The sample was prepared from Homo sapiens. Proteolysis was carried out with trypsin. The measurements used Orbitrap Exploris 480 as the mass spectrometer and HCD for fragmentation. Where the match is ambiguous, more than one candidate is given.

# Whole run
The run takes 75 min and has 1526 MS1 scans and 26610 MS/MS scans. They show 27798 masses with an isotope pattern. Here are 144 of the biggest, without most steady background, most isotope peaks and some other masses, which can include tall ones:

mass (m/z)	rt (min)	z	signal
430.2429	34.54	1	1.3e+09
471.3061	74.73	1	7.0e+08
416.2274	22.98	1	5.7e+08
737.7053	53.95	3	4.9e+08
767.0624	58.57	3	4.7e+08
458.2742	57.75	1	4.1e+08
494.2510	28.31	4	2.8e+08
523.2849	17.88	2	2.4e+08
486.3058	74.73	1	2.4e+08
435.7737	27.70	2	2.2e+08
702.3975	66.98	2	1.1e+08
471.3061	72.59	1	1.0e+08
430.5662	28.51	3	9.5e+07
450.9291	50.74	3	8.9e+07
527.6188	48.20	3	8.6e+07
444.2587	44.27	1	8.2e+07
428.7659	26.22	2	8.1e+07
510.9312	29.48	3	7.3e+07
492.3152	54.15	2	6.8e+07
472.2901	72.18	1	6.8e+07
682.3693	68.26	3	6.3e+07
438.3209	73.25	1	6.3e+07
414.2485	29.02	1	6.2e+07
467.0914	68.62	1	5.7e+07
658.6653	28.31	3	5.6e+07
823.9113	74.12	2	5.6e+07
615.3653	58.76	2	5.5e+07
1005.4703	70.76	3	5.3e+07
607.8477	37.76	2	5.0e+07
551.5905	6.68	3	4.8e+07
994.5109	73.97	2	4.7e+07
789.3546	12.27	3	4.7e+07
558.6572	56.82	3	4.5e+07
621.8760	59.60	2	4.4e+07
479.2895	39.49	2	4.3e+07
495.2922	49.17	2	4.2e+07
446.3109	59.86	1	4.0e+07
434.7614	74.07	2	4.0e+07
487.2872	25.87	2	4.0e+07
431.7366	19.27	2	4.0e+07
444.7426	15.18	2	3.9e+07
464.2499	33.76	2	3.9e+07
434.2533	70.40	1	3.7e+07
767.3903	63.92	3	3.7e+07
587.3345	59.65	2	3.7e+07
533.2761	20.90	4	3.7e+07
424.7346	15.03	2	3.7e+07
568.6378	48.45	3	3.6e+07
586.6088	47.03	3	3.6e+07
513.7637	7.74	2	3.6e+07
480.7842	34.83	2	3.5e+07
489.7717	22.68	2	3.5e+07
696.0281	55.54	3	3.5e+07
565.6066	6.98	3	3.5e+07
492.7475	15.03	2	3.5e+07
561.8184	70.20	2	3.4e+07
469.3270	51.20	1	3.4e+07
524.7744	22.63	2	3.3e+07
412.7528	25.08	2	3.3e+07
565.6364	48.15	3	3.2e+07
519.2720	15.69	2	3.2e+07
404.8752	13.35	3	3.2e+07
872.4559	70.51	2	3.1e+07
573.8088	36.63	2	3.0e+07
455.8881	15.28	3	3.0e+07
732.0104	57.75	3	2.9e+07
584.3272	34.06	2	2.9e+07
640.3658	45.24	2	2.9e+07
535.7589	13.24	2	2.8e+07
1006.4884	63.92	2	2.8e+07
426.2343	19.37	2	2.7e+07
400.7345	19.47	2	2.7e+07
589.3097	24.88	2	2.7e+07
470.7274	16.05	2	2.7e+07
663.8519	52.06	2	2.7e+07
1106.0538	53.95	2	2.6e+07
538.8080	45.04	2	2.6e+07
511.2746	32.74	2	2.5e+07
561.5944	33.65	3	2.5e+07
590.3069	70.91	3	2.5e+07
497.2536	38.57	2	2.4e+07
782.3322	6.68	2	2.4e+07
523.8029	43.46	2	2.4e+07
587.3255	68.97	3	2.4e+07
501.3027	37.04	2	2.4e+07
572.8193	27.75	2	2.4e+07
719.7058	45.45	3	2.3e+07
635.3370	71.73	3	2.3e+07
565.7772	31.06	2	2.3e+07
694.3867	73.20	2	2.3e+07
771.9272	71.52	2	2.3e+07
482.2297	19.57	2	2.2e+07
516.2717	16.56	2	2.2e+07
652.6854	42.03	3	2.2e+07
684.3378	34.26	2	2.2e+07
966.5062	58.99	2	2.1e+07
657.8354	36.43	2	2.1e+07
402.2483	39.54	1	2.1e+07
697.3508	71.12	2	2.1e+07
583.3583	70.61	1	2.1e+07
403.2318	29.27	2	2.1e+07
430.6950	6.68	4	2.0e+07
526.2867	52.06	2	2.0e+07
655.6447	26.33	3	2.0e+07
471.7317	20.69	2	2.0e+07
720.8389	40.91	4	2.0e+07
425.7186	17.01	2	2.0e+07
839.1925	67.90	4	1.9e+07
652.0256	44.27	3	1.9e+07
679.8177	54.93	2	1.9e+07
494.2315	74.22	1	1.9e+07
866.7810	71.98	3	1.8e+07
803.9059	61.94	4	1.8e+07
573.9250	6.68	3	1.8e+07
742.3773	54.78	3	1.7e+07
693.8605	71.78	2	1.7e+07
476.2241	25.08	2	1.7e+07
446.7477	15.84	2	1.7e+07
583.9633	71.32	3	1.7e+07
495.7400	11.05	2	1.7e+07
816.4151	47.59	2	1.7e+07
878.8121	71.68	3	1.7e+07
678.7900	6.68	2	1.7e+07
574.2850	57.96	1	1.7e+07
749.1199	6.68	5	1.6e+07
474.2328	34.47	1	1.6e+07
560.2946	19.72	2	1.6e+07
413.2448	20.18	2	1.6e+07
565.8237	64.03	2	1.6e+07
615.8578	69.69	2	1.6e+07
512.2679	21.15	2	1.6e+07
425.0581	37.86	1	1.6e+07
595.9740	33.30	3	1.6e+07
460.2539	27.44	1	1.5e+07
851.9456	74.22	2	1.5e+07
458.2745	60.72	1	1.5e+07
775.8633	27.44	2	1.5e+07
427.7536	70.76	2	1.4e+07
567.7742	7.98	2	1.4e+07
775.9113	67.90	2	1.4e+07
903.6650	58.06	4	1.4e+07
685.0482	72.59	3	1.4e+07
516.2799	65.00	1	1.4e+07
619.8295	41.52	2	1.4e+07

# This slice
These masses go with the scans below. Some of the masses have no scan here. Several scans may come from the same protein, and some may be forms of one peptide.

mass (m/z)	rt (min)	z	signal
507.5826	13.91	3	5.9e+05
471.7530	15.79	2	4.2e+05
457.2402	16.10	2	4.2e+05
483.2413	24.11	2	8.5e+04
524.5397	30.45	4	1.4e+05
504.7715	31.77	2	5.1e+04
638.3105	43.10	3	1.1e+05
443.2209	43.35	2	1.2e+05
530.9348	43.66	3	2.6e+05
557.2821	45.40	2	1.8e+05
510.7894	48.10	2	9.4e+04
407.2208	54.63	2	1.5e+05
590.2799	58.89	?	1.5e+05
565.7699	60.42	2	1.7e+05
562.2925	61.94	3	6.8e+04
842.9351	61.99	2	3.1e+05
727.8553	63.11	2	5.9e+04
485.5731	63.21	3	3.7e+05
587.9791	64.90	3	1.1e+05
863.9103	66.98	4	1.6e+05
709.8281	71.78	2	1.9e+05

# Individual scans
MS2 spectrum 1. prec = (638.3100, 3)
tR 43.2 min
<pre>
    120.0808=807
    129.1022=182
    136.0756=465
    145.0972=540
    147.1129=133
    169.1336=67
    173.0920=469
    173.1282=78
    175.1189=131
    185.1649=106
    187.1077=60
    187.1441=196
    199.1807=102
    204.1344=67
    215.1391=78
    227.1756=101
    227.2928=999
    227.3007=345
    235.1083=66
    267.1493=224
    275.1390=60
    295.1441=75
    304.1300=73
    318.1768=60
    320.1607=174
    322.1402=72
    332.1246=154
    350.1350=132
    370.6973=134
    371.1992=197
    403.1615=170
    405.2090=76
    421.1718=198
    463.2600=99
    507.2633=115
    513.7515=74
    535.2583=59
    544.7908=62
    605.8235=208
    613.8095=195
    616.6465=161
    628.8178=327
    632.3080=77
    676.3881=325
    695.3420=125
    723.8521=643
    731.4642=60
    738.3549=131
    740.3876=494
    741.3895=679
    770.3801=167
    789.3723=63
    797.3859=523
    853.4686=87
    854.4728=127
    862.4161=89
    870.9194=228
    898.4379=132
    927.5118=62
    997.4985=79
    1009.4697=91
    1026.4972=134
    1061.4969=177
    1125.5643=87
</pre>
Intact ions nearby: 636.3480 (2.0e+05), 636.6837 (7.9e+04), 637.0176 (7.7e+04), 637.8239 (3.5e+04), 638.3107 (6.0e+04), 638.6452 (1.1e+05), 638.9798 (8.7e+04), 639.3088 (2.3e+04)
What each peak is: 147.1129 (y1), 318.1768 (y3), 405.2090 (y4), 770.3801 (y7), 898.4379 (y8), 1026.4972 (y9), 513.7515 (y9^2), 1125.5643 (y10), 613.8095 (y11^2), 695.3420 (y12^2), 723.8521 (y13^2), 797.3859 (y14^2), 870.9194 (y15^2), 173.0920 (b2), 320.1607 (b3), 129.1022 (y1-H2O), 1009.4697 (y9-NH3), 789.3723 (b14-H2O^2), 145.0972 (a2), 632.3080 (prec-H2O^3), 267.1493 (int(FF-CO)), 295.1441 (int(FF)), 304.1300 (int(GYT-H2O)), 322.1402 (int(GYT)), 120.0808 (immonium F), 136.0756 (immonium Y)
Possible peptides:
- TAFFGYTVQQHDISGNK (very strong, 99%)
From: Integrin alpha-11 (ITGA11, Q9UKX5)

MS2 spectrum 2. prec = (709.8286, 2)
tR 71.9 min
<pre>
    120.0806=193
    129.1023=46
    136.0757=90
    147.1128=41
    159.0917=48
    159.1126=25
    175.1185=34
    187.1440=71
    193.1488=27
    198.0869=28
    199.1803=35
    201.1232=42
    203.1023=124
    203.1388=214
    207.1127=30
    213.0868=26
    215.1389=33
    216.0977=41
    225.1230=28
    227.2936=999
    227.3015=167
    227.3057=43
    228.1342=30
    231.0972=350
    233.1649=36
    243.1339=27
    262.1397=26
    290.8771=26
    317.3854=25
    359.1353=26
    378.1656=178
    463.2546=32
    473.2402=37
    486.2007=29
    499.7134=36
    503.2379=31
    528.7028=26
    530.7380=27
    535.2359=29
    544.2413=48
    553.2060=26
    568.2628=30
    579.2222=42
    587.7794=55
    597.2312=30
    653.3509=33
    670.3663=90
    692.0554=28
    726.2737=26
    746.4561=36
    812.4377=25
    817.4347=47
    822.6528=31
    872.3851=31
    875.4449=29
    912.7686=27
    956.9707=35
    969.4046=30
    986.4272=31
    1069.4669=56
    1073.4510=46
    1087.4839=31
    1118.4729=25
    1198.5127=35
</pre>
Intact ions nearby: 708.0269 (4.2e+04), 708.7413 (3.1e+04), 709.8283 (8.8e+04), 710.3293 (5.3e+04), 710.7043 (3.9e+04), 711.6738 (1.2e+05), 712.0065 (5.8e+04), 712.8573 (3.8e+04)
What each peak is: 203.1388 (y2), 231.0972 (b2), 378.1656 (b3), 872.3851 (b7), 986.4272 (b8), 1087.4839 (b9), 213.0868 (b2-H2O), 473.2402 (b4-H2O), 969.4046 (b8-NH3), 1069.4669 (b9-H2O), 1198.5127 (b10-H2O), 203.1023 (a2), 120.0806 (immonium F)
Possible peptides:
- TEFLSFM[Oxidation]NTELA (very strong, 99%)
From: Protein S100-A11 (S100A11, P31949)

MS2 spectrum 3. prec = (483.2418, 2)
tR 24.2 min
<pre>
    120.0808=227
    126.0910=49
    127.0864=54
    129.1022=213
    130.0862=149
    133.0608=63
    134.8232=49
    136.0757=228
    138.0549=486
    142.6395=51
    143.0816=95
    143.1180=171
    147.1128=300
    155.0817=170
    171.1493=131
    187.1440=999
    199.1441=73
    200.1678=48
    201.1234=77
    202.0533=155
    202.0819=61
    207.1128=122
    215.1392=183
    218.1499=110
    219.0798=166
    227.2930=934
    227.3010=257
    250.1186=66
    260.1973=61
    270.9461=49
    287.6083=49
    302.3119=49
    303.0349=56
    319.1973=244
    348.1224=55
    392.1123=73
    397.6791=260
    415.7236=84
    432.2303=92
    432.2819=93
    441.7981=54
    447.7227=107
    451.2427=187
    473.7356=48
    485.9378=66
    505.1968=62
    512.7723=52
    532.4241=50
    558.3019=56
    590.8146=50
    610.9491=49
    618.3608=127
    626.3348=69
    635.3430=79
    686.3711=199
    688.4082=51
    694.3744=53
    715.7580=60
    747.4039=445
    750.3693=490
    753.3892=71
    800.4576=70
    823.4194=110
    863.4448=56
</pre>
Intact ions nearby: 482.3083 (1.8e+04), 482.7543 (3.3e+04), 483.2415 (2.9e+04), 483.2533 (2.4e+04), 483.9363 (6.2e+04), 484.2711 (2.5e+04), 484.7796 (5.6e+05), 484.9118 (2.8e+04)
What each peak is: 147.1128 (y1), 218.1499 (y2), 319.1973 (y3), 432.2819 (y4), 618.3608 (y5), 747.4039 (y6), 447.7227 (y7^2), 219.0798 (b2), 348.1224 (b3), 129.1022 (y1-H2O), 130.0862 (y1-NH3), 201.1234 (y2-NH3), 415.7236 (y7-CH4SO^2), 155.0817 (b2-CH4SO), 451.2427 (prec-CH4SO^2)
Possible peptides:
- AM[Oxidation]EWITAK (very strong, 99%)
From: ATP-dependent 6-phosphofructokinase, platelet type (PFKP, Q01813)

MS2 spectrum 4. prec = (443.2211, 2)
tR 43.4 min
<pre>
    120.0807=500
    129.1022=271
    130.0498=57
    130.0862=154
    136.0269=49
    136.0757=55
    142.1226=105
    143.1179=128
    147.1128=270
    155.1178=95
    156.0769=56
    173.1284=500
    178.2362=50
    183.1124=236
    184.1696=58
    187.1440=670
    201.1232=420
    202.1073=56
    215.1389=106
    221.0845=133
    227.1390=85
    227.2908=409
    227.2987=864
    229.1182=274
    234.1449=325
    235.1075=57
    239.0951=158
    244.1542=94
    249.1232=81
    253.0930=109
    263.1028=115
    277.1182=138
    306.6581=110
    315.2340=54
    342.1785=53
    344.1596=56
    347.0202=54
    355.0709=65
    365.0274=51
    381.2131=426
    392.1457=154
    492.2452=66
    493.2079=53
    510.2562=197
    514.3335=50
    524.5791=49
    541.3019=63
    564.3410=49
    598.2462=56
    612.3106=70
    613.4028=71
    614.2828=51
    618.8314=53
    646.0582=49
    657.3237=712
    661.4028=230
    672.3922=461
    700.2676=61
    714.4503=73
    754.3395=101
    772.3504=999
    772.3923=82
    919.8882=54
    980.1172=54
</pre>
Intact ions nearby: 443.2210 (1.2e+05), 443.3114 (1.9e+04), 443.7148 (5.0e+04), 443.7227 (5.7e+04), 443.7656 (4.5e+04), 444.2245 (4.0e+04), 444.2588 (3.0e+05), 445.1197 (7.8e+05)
What each peak is: 147.1128 (y1), 234.1449 (y2), 381.2131 (y3), 510.2562 (y4), 657.3237 (y5), 772.3504 (y6), 229.1182 (b2), 129.1022 (y1-H2O), 130.0862 (y1-NH3), 492.2452 (y4-H2O), 754.3395 (y6-H2O), 201.1232 (a2), 392.1457 (int(DFE)), 120.0807 (immonium F)
Possible peptides:
- LDFEFSK (very strong, 99%)
From: Integrin alpha-11 (ITGA11, Q9UKX5)

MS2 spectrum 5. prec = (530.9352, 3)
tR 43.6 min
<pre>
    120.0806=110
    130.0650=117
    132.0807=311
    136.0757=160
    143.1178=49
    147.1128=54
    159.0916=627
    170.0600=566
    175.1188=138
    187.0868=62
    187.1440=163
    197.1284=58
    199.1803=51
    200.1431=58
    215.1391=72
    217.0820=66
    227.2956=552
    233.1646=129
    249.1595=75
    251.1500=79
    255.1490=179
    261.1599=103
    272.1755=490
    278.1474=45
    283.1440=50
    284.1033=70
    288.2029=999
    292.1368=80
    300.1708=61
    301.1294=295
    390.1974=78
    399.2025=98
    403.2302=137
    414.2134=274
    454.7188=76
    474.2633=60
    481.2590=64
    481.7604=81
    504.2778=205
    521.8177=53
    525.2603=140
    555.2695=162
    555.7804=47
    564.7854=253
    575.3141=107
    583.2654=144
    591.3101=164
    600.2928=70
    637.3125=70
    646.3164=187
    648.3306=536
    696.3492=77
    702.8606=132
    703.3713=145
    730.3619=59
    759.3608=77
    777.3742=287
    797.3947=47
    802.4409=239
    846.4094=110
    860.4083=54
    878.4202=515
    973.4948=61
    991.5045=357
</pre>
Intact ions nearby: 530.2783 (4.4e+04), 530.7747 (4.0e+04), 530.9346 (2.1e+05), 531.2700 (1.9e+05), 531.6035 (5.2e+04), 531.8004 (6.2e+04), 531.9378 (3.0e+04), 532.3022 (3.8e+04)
What each peak is: 175.1188 (y1), 288.2029 (y2), 403.2302 (y3), 504.2778 (y4), 591.3101 (y5), 648.3306 (y6), 777.3742 (y7), 878.4202 (y8), 991.5045 (y9), 564.7854 (y10^2), 646.3164 (y11^2), 702.8606 (y12^2), 300.1708 (b2), 600.2928 (b4), 759.3608 (y7-H2O), 860.4083 (y8-H2O), 973.4948 (y9-H2O), 555.7804 (y10-H2O^2), 637.3125 (y11-H2O^2), 272.1755 (a2), 525.2603 (prec-NH3^3), 187.1440 (int(LT-CO)), 197.1284 (int(LT-H2O)), 215.1391 (int(LT)), 217.0820 (int(TD)), 251.1500 (int(HL)), 301.1294 (int(YH)), 414.2134 (int(IYH)), 136.0757 (immonium Y), 159.0916 (immonium W)
Possible peptides:
- WIYHLTEGSTDLR (very strong, 99%)
From: Apolipoprotein M (APOM, O95445)

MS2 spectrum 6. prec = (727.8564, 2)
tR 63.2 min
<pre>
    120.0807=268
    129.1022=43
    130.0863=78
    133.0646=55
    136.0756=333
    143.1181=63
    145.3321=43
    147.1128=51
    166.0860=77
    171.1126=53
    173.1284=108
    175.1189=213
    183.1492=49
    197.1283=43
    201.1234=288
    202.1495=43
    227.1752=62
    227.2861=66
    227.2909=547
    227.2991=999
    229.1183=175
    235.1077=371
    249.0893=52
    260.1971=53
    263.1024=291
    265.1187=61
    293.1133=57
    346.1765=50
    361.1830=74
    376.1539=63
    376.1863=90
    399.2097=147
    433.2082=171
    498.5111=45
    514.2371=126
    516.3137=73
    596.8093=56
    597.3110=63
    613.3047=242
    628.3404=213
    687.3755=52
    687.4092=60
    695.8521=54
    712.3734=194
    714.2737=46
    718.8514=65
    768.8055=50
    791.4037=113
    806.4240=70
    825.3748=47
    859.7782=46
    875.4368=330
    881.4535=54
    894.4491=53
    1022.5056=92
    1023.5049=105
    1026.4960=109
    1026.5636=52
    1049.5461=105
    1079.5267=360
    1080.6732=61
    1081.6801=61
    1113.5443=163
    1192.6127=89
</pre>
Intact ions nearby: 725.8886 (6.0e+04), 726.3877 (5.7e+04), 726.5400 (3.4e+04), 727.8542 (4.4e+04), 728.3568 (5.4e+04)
What each peak is: 175.1189 (y1), 399.2097 (y3), 514.2371 (y4), 613.3047 (y5), 712.3734 (y6), 875.4368 (y7), 1022.5056 (y8), 1079.5267 (y9), 1192.6127 (y10), 596.8093 (y10^2), 263.1024 (b2), 376.1863 (b3), 433.2082 (b4), 235.1077 (a2), 718.8514 (prec-H2O^2), 143.1181 (int(LG-CO)), 171.1126 (int(LG)), 120.0807 (immonium F), 136.0756 (immonium Y), 597.3110 (y10^2 isotope), 1023.5049 (y8 isotope)
Possible peptides:
- DFLGFYVVDSHR (very strong, 99%)
From: Inter-alpha-trypsin inhibitor heavy chain H3 (ITIH3, Q06033)

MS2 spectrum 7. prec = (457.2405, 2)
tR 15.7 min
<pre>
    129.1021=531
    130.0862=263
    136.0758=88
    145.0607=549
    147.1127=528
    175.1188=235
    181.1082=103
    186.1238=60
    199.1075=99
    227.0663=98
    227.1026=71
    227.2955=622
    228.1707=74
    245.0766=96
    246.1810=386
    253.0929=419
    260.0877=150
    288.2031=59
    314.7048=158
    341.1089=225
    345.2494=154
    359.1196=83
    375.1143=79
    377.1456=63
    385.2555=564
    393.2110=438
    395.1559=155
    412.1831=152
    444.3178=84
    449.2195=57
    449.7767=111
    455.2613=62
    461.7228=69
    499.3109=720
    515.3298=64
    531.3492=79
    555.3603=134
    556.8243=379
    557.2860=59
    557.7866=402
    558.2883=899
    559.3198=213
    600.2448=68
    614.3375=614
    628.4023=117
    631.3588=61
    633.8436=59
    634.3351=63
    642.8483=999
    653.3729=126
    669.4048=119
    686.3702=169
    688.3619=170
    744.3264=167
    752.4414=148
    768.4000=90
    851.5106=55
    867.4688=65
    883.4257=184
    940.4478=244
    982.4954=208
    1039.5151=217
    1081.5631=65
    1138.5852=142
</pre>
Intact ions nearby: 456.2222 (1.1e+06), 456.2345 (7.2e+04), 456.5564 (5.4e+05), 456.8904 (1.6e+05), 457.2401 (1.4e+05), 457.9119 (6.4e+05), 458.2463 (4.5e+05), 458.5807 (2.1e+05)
What each peak is: 175.1188 (y1), 288.2031 (y2), 385.2555 (y3), 555.3603 (y5), 669.4048 (y6), 245.0766 (b2), 359.1196 (b3), 227.0663 (b2-H2O), 341.1089 (b3-H2O)
Possible peptides:
- EDNVAPLR (strong, 90%)
From: Integrin alpha-11 (ITGA11, Q9UKX5)
Probably co-isolated: SGDDVRNPSVVVK [z=3] - 145.0607 (b2), 147.1127 (y1), 246.1810 (y2), 260.0877 (b3), 345.2494 (y3), 375.1143 (b4), 444.3178 (y4), 531.3492 (y5), 628.4023 (y6), 744.3264 (b7)

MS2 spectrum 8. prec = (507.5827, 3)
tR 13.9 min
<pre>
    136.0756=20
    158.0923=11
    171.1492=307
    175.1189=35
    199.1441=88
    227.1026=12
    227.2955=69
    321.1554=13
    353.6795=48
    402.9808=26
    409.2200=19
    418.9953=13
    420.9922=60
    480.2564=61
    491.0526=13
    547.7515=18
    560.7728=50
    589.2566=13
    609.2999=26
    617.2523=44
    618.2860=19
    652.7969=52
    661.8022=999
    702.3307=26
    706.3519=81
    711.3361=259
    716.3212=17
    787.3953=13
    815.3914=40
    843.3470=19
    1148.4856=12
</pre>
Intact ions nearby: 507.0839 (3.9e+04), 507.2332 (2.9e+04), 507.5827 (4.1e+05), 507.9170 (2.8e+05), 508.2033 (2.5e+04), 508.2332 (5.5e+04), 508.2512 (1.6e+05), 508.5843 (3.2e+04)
What each peak is: 175.1189 (y1), 409.2200 (y3), 480.2564 (y4), 609.2999 (y5), 706.3519 (y6), 353.6795 (y6^2), 560.7728 (y9^2), 618.2860 (y10^2), 661.8022 (y11^2), 711.3361 (y12^2), 199.1441 (b2), 815.3914 (b7), 158.0923 (y1-NH3), 321.1554 (y2-NH3), 652.7969 (y11-H2O^2), 702.3307 (y12-H2O^2), 171.1492 (a2), 787.3953 (a7), 227.1026 (int(EP)), 136.0756 (immonium Y)
Possible peptides:
- VVSDREEPEAAYR (very strong, 99%)
From: Chondroitin sulfate proteoglycan 4 (CSPG4, Q6UVK1)

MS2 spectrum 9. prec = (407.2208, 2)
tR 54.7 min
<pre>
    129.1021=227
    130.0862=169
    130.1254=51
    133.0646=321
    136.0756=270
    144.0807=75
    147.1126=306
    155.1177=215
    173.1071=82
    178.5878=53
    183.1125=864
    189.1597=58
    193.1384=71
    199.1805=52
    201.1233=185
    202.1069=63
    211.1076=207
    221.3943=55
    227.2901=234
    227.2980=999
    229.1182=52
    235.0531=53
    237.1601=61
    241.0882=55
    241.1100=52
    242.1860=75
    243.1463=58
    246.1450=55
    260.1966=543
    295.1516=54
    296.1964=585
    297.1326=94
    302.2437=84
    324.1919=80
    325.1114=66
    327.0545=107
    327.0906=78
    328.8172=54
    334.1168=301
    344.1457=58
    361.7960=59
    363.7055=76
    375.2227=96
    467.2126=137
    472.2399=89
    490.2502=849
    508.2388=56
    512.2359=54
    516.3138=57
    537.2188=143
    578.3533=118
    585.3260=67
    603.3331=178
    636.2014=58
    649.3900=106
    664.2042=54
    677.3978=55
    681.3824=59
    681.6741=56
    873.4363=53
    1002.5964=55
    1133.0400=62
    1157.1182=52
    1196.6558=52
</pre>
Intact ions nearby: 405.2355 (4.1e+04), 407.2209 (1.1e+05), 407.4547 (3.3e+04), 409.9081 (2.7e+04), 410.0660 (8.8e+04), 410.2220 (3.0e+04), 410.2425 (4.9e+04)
What each peak is: 147.1126 (y1), 375.2227 (y3), 490.2502 (y4), 603.3331 (y5), 211.1076 (b2), 324.1919 (b3), 129.1021 (y1-H2O), 130.0862 (y1-NH3), 472.2399 (y4-H2O), 585.3260 (y5-H2O), 183.1125 (a2), 296.1964 (a3), 344.1457 (int(DLD))
Possible peptides:
- [Acetyl]-APLDLDK (moderate, 70%)
- [Acetyl]-APLDDLK (very weak, 25%)
From: Serine/threonine-protein phosphatase 6 catalytic subunit (PPP6C, O00743), if the peptide is right

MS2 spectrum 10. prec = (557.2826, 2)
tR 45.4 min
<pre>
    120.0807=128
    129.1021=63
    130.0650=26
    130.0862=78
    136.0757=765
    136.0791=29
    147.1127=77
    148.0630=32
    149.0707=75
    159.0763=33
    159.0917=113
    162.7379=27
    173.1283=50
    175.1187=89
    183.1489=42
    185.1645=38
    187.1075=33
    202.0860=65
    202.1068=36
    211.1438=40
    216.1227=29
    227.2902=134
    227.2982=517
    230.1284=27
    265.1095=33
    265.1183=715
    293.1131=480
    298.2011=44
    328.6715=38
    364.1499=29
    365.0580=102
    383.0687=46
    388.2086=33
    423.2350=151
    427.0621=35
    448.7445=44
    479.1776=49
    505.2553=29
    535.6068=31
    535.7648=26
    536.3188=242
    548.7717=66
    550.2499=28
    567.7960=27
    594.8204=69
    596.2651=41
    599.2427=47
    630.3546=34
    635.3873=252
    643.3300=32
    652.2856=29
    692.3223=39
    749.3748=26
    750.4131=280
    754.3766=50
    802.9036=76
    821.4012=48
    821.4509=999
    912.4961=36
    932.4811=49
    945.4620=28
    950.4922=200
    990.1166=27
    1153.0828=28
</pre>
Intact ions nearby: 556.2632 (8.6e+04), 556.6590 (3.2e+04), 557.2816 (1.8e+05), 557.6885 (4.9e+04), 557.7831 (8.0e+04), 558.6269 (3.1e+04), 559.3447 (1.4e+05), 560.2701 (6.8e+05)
What each peak is: 175.1187 (y1), 423.2350 (y3), 536.3188 (y4), 635.3873 (y5), 750.4131 (y6), 821.4509 (y7), 950.4922 (y8), 293.1131 (b2), 364.1499 (b3), 479.1776 (b4), 932.4811 (y8-H2O), 265.1183 (a2), 548.7717 (prec-NH3^2), 120.0807 (immonium F), 136.0757 (immonium Y)
Possible peptides:
- YEADVLFTR (very strong, 99%)
From: Integrin alpha-11 (ITGA11, Q9UKX5)

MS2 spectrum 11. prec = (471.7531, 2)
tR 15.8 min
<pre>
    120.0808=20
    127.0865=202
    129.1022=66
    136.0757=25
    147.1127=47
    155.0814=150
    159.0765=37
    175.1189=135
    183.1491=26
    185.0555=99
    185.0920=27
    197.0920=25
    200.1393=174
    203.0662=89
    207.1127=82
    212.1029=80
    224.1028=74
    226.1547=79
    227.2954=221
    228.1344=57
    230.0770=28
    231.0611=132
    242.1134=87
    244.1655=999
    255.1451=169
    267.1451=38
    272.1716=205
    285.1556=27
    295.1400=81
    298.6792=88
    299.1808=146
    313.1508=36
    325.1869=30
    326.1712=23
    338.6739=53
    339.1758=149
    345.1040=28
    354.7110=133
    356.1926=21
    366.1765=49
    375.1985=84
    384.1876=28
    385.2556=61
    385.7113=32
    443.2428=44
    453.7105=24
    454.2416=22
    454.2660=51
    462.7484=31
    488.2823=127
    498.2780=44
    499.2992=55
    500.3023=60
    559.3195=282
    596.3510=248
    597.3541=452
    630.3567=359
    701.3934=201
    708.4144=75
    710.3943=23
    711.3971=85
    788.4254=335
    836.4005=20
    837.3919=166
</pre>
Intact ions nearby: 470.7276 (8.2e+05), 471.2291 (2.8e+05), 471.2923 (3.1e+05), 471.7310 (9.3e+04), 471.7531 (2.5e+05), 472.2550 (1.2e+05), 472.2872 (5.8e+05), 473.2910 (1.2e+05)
What each peak is: 175.1189 (y1), 375.1985 (y3), 488.2823 (y4), 559.3195 (y5), 630.3567 (y6), 701.3934 (y7), 788.4254 (y8), 443.2428 (y9^2), 155.0814 (b2), 242.1134 (b3), 313.1508 (b4), 384.1876 (b5), 385.7113 (y8-H2O^2), 224.1028 (b3-H2O), 295.1400 (b4-H2O), 366.1765 (b5-H2O), 127.0865 (a2), 285.1556 (a4), 356.1926 (a5), 462.7484 (prec-H2O^2)
Possible peptides:
- GPSAAALAER (very strong, 99%)
From: Solute carrier family 22 member 3 (SLC22A3, O75751)
Probably co-isolated: DDNPNLPR [z=2] - 231.0611 (b2), 272.1716 (y2), 345.1040 (b3), 385.2556 (y3), 499.2992 (y4), 596.3510 (y5), 710.3943 (y6)

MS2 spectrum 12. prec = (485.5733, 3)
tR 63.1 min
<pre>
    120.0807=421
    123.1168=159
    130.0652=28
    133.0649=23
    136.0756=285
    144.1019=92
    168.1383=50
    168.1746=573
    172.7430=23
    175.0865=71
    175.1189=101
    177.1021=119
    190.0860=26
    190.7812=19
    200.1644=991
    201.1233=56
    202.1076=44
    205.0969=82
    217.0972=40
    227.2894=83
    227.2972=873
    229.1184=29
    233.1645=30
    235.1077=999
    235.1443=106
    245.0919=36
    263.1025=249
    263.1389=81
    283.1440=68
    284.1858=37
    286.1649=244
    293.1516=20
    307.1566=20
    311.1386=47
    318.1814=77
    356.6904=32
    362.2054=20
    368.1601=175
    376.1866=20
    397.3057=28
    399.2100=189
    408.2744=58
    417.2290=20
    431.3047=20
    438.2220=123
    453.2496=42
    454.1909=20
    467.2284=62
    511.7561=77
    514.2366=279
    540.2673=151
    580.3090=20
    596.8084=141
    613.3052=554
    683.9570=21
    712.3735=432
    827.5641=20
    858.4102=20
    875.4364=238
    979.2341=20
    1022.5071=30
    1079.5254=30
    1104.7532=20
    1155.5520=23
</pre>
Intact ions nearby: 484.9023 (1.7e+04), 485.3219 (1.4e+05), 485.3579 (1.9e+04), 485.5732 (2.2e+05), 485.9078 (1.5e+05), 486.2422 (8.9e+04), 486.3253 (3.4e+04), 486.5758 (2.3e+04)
Same neutral mass as scan 6, at another charge and at about the same time. The peaks in common include that scan's y3, y4, y5, y6, y7, y8, y9 and y10^2.
What each peak is: 175.1189 (y1), 399.2100 (y3), 514.2366 (y4), 613.3052 (y5), 307.1566 (y5^2), 712.3735 (y6), 356.6904 (y6^2), 875.4364 (y7), 438.2220 (y7^2), 1022.5071 (y8), 511.7561 (y8^2), 1079.5254 (y9), 540.2673 (y9^2), 596.8084 (y10^2), 263.1025 (b2), 376.1866 (b3), 858.4102 (y7-NH3), 245.0919 (b2-H2O), 235.1077 (a2), 177.1021 (int(GF-CO)), 205.0969 (int(GF)), 235.1443 (int(YV-CO)), 263.1389 (int(YV)), 283.1440 (int(FY-CO)), 311.1386 (int(FY)), 318.1814 (int(FLG)), 362.2054 (int(YVV)), 368.1601 (int(GFY)), 467.2284 (int(GFYV)), 120.0807 (immonium F), 136.0756 (immonium Y)
Possible peptides:
- DFLGFYVVDSHR (very strong, 99%)
From: Inter-alpha-trypsin inhibitor heavy chain H3 (ITIH3, Q06033)

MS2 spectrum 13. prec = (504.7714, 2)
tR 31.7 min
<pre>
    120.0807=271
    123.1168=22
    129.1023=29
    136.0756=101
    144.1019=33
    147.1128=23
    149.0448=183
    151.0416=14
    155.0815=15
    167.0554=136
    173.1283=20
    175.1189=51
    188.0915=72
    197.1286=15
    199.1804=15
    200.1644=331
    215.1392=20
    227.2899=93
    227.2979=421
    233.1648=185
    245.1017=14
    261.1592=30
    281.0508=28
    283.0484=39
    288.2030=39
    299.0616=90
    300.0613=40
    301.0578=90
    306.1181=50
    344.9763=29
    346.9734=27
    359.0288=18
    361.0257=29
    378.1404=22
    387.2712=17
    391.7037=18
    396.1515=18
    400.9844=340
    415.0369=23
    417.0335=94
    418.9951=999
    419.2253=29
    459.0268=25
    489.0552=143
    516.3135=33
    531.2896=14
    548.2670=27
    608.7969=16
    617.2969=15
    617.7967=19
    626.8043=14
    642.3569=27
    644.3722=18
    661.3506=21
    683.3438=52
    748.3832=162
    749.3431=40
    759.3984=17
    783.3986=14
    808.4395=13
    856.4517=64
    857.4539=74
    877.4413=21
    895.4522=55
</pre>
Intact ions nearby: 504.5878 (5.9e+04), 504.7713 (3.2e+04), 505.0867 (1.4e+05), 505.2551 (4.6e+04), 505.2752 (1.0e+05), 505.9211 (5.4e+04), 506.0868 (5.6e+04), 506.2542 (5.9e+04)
What each peak is: 147.1128 (y1), 419.2253 (y4), 548.2670 (y5), 661.3506 (y6), 895.4522 (y8), 261.1592 (b2), 748.3832 (b7), 129.1023 (y1-H2O), 877.4413 (y8-H2O), 233.1648 (a2), 120.0807 (immonium F)
Possible peptides:
- IFSLEGTNK (very strong, 99%)
From: Integrin alpha-11 (ITGA11, Q9UKX5)

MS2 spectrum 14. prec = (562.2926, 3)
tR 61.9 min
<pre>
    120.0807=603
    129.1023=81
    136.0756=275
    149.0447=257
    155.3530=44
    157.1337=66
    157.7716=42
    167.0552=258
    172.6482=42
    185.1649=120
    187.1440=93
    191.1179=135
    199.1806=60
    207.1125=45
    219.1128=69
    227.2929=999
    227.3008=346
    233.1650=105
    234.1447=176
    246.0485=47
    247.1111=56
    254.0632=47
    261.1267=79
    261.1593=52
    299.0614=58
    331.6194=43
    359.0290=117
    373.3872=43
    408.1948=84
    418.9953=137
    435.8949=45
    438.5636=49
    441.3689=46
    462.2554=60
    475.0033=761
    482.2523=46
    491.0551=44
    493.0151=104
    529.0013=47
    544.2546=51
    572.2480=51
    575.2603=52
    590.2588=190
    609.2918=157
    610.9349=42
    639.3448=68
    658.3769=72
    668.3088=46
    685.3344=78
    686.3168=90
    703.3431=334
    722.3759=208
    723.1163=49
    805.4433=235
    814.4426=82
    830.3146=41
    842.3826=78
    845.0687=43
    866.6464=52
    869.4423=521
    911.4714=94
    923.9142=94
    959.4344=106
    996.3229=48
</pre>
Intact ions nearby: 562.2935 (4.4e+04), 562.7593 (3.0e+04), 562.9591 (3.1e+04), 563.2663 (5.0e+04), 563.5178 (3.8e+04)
What each peak is: 234.1447 (y2), 462.2554 (y4), 609.2918 (y5), 722.3759 (y6), 869.4423 (y7), 261.1267 (b2), 590.2588 (b5), 703.3431 (b6), 129.1023 (y1-H2O), 658.3769 (y6-CH4SO), 805.4433 (y7-CH4SO), 572.2480 (b5-H2O), 639.3448 (b6-CH4SO), 685.3344 (b6-H2O), 686.3168 (b6-NH3), 408.1948 (int(FIM[Oxidation])), 120.0807 (immonium F)
Possible peptides:
- LM[Oxidation]NTNLIFIM[Oxidation]VESK (very strong, 99%)
From: Voltage-dependent calcium channel subunit alpha-2/delta-1 (CACNA2D1, P54289)

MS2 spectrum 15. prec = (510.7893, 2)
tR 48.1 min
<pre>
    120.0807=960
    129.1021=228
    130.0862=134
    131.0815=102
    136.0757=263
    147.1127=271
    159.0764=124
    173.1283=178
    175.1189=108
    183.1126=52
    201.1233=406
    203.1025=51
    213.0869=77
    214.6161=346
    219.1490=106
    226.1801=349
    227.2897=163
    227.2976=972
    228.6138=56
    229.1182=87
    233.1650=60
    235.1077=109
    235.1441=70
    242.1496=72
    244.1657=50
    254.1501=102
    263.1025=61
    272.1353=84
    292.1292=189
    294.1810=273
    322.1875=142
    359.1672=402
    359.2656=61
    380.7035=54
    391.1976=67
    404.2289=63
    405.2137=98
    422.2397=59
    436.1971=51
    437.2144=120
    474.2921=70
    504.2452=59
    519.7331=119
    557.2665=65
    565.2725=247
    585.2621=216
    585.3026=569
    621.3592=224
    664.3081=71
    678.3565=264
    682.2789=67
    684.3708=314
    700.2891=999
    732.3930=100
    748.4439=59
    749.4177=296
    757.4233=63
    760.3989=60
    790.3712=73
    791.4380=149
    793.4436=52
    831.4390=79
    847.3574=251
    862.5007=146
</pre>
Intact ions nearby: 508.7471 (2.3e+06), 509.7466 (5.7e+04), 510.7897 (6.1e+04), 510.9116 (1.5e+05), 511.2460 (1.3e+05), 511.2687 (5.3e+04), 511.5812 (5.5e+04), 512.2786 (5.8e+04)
What each peak is: 147.1127 (y1), 359.2656 (y3), 474.2921 (y4), 621.3592 (y5), 749.4177 (y6), 862.5007 (y7), 159.0764 (b2), 129.1021 (y1-H2O), 130.0862 (y1-NH3), 732.3930 (y6-NH3), 254.1501 (b3-H2O), 131.0815 (a2), 244.1657 (a3), 504.2452 (int(LQFD)), 120.0807 (immonium F)
Possible peptides:
- ASLQFDLVK (very strong, 99%)
From: Complement C1q tumor necrosis factor-related protein 5 (C1QTNF5, Q9BXJ0)
Probably co-isolated: ETLLQDFR [z=2] - 175.1189 (y1), 322.1875 (y2), 437.2144 (y3), 565.2725 (y4), 678.3565 (y5), 791.4380 (y6)

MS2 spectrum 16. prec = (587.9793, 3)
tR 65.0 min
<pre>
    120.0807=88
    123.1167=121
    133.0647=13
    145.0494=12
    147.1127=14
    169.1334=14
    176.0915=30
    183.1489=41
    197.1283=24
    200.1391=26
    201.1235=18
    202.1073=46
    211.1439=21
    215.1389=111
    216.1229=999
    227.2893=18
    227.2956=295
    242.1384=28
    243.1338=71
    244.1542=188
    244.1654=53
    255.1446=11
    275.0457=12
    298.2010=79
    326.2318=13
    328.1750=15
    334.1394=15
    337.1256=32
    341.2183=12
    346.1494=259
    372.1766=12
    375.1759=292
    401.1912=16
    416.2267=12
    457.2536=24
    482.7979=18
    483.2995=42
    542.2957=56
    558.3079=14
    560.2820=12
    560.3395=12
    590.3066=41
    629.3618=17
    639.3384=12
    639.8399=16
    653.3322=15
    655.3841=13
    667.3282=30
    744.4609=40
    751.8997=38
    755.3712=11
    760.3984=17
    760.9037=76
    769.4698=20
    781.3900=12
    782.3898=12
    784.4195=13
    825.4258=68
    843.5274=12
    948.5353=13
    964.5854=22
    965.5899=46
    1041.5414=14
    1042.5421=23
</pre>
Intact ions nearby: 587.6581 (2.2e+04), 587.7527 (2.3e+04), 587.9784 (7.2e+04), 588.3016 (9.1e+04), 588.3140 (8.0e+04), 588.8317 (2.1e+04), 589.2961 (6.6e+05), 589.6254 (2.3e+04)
What each peak is: 147.1127 (y1), 244.1654 (y2), 653.3322 (y5), 781.3900 (y6), 1041.5414 (y8), 639.3384 (y10^2), 760.3984 (y12^2), 243.1338 (b2), 372.1766 (b3), 215.1389 (a2), 120.0807 (immonium F), 639.8399 (y10^2 isotope)
Possible peptides:
- LEELVHFLQVM[Oxidation]YPK (strong, 90%)
From: Inositol 1,4,5-triphosphate receptor associated 1 (IRAG1, Q9Y6F6)

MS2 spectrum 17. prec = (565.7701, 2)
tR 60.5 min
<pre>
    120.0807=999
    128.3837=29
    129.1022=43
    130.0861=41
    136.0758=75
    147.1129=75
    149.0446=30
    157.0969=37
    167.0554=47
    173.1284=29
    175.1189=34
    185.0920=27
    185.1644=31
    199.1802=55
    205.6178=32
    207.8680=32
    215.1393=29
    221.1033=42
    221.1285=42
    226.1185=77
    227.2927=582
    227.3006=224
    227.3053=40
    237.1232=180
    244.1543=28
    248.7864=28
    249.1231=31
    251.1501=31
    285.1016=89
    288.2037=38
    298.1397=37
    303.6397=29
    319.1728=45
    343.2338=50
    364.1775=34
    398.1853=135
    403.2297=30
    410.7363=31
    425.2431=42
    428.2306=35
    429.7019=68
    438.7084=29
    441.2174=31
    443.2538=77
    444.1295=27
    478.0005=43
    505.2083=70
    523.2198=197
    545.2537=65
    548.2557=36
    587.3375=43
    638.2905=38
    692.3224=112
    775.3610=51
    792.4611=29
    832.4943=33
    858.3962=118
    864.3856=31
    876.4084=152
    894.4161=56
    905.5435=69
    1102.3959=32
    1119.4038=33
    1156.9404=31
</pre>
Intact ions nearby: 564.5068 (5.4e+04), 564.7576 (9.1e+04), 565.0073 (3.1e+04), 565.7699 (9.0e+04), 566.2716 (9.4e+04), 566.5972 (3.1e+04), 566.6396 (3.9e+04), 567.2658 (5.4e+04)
What each peak is: 237.1232 (y2), 285.1016 (b2), 398.1853 (b3), 545.2537 (b4), 692.3224 (b5), 894.4161 (b7), 221.1033 (b2-CH4SO), 775.3610 (b6-H2O), 876.4084 (b7-H2O), 438.7084 (b7-H2O^2), 120.0807 (immonium F)
Possible peptides:
- M[Oxidation]HIFFTTFA (strong, 95%)
From: Fibulin-2 (FBLN2, P98095)

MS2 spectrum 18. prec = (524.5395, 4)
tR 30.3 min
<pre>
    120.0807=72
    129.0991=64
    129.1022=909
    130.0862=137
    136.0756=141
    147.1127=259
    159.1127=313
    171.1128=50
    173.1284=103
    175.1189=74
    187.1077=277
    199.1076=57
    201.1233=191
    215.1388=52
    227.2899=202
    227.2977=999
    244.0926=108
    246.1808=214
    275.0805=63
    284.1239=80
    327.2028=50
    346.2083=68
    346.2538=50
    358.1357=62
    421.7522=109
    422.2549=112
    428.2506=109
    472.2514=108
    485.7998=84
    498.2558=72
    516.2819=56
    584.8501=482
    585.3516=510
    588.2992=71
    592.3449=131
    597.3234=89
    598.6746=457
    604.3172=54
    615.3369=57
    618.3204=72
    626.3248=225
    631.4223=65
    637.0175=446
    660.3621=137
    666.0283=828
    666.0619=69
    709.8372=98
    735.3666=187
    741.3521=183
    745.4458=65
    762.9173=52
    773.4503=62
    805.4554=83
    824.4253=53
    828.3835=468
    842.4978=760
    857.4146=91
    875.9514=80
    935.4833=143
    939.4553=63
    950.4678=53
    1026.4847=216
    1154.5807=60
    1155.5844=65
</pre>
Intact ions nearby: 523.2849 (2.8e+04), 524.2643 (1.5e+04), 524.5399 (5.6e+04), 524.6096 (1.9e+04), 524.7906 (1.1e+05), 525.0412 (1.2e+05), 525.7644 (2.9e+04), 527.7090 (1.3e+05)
What each peak is: 147.1127 (y1), 246.1808 (y2), 173.1284 (y3^2), 745.4458 (y7), 842.4978 (y8), 421.7522 (y8^2), 485.7998 (y9^2), 584.8501 (y11^2), 762.9173 (y15^2), 598.6746 (y17^3), 637.0175 (y18^3), 666.0283 (y19^3), 187.1077 (b2), 875.9514 (b17^2), 129.1022 (y1-H2O), 130.0862 (y1-NH3), 284.1239 (b3-H2O), 618.3204 (b12-H2O^2), 159.1127 (a2), 171.1128 (int(PT-CO)), 199.1076 (int(PT)), 215.1388 (int(TL)), 327.2028 (int(PTK)), 472.2514 (int(SDIR)), 498.2558 (int(PDATL)), 597.3234 (int(PDATLV)), 422.2549 (y8^2 isotope), 585.3516 (y11^2 isotope)
Possible peptides:
- VSDIRPGSDPTKPDATLVVK (very strong, 99%)
From: Inter-alpha-trypsin inhibitor heavy chain H3 (ITIH3, Q06033)

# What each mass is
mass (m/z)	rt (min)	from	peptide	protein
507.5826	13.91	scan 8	VVSDREEPEAAYR	CSPG4
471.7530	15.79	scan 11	GPSAAALAER	SLC22A3
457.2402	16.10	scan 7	EDNVAPLR	ITGA11
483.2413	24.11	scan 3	AM[Oxidation]EWITAK	PFKP
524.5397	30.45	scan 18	VSDIRPGSDPTKPDATLVVK	ITIH3
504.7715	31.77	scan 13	IFSLEGTNK	ITGA11
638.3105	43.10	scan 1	TAFFGYTVQQHDISGNK	ITGA11
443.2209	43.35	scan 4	LDFEFSK	ITGA11
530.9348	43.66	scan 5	WIYHLTEGSTDLR	APOM
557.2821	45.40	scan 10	YEADVLFTR	ITGA11
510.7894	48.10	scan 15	ASLQFDLVK	C1QTNF5
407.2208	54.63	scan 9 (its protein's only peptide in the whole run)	[Acetyl]-APLDLDK (uncertain)	PPP6C, if the peptide is right (rests on one peptide)
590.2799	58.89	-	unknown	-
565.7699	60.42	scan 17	M[Oxidation]HIFFTTFA	FBLN2
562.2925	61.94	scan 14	LM[Oxidation]NTNLIFIM[Oxidation]VESK	CACNA2D1
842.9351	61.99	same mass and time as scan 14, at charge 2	LM[Oxidation]NTNLIFIM[Oxidation]VESK	CACNA2D1
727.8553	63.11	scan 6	DFLGFYVVDSHR	ITIH3
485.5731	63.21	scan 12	DFLGFYVVDSHR	ITIH3
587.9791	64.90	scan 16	LEELVHFLQVM[Oxidation]YPK	IRAG1
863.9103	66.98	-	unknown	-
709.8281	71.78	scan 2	TEFLSFM[Oxidation]NTELA	S100A11

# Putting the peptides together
- Scans 1, 4, 7, 10 and 13: 5 peptides of Integrin alpha-11 (ITGA11, Q9UKX5). These scans cover residues 38-54, 349-357, 910-916, 941-948 and 953-961 of its 1188 residues.
- Scans 6, 12 and 18: 2 peptides of Inter-alpha-trypsin inhibitor heavy chain H3 (ITIH3, Q06033). These scans cover residues 790-801 and 821-840 of its 890 residues.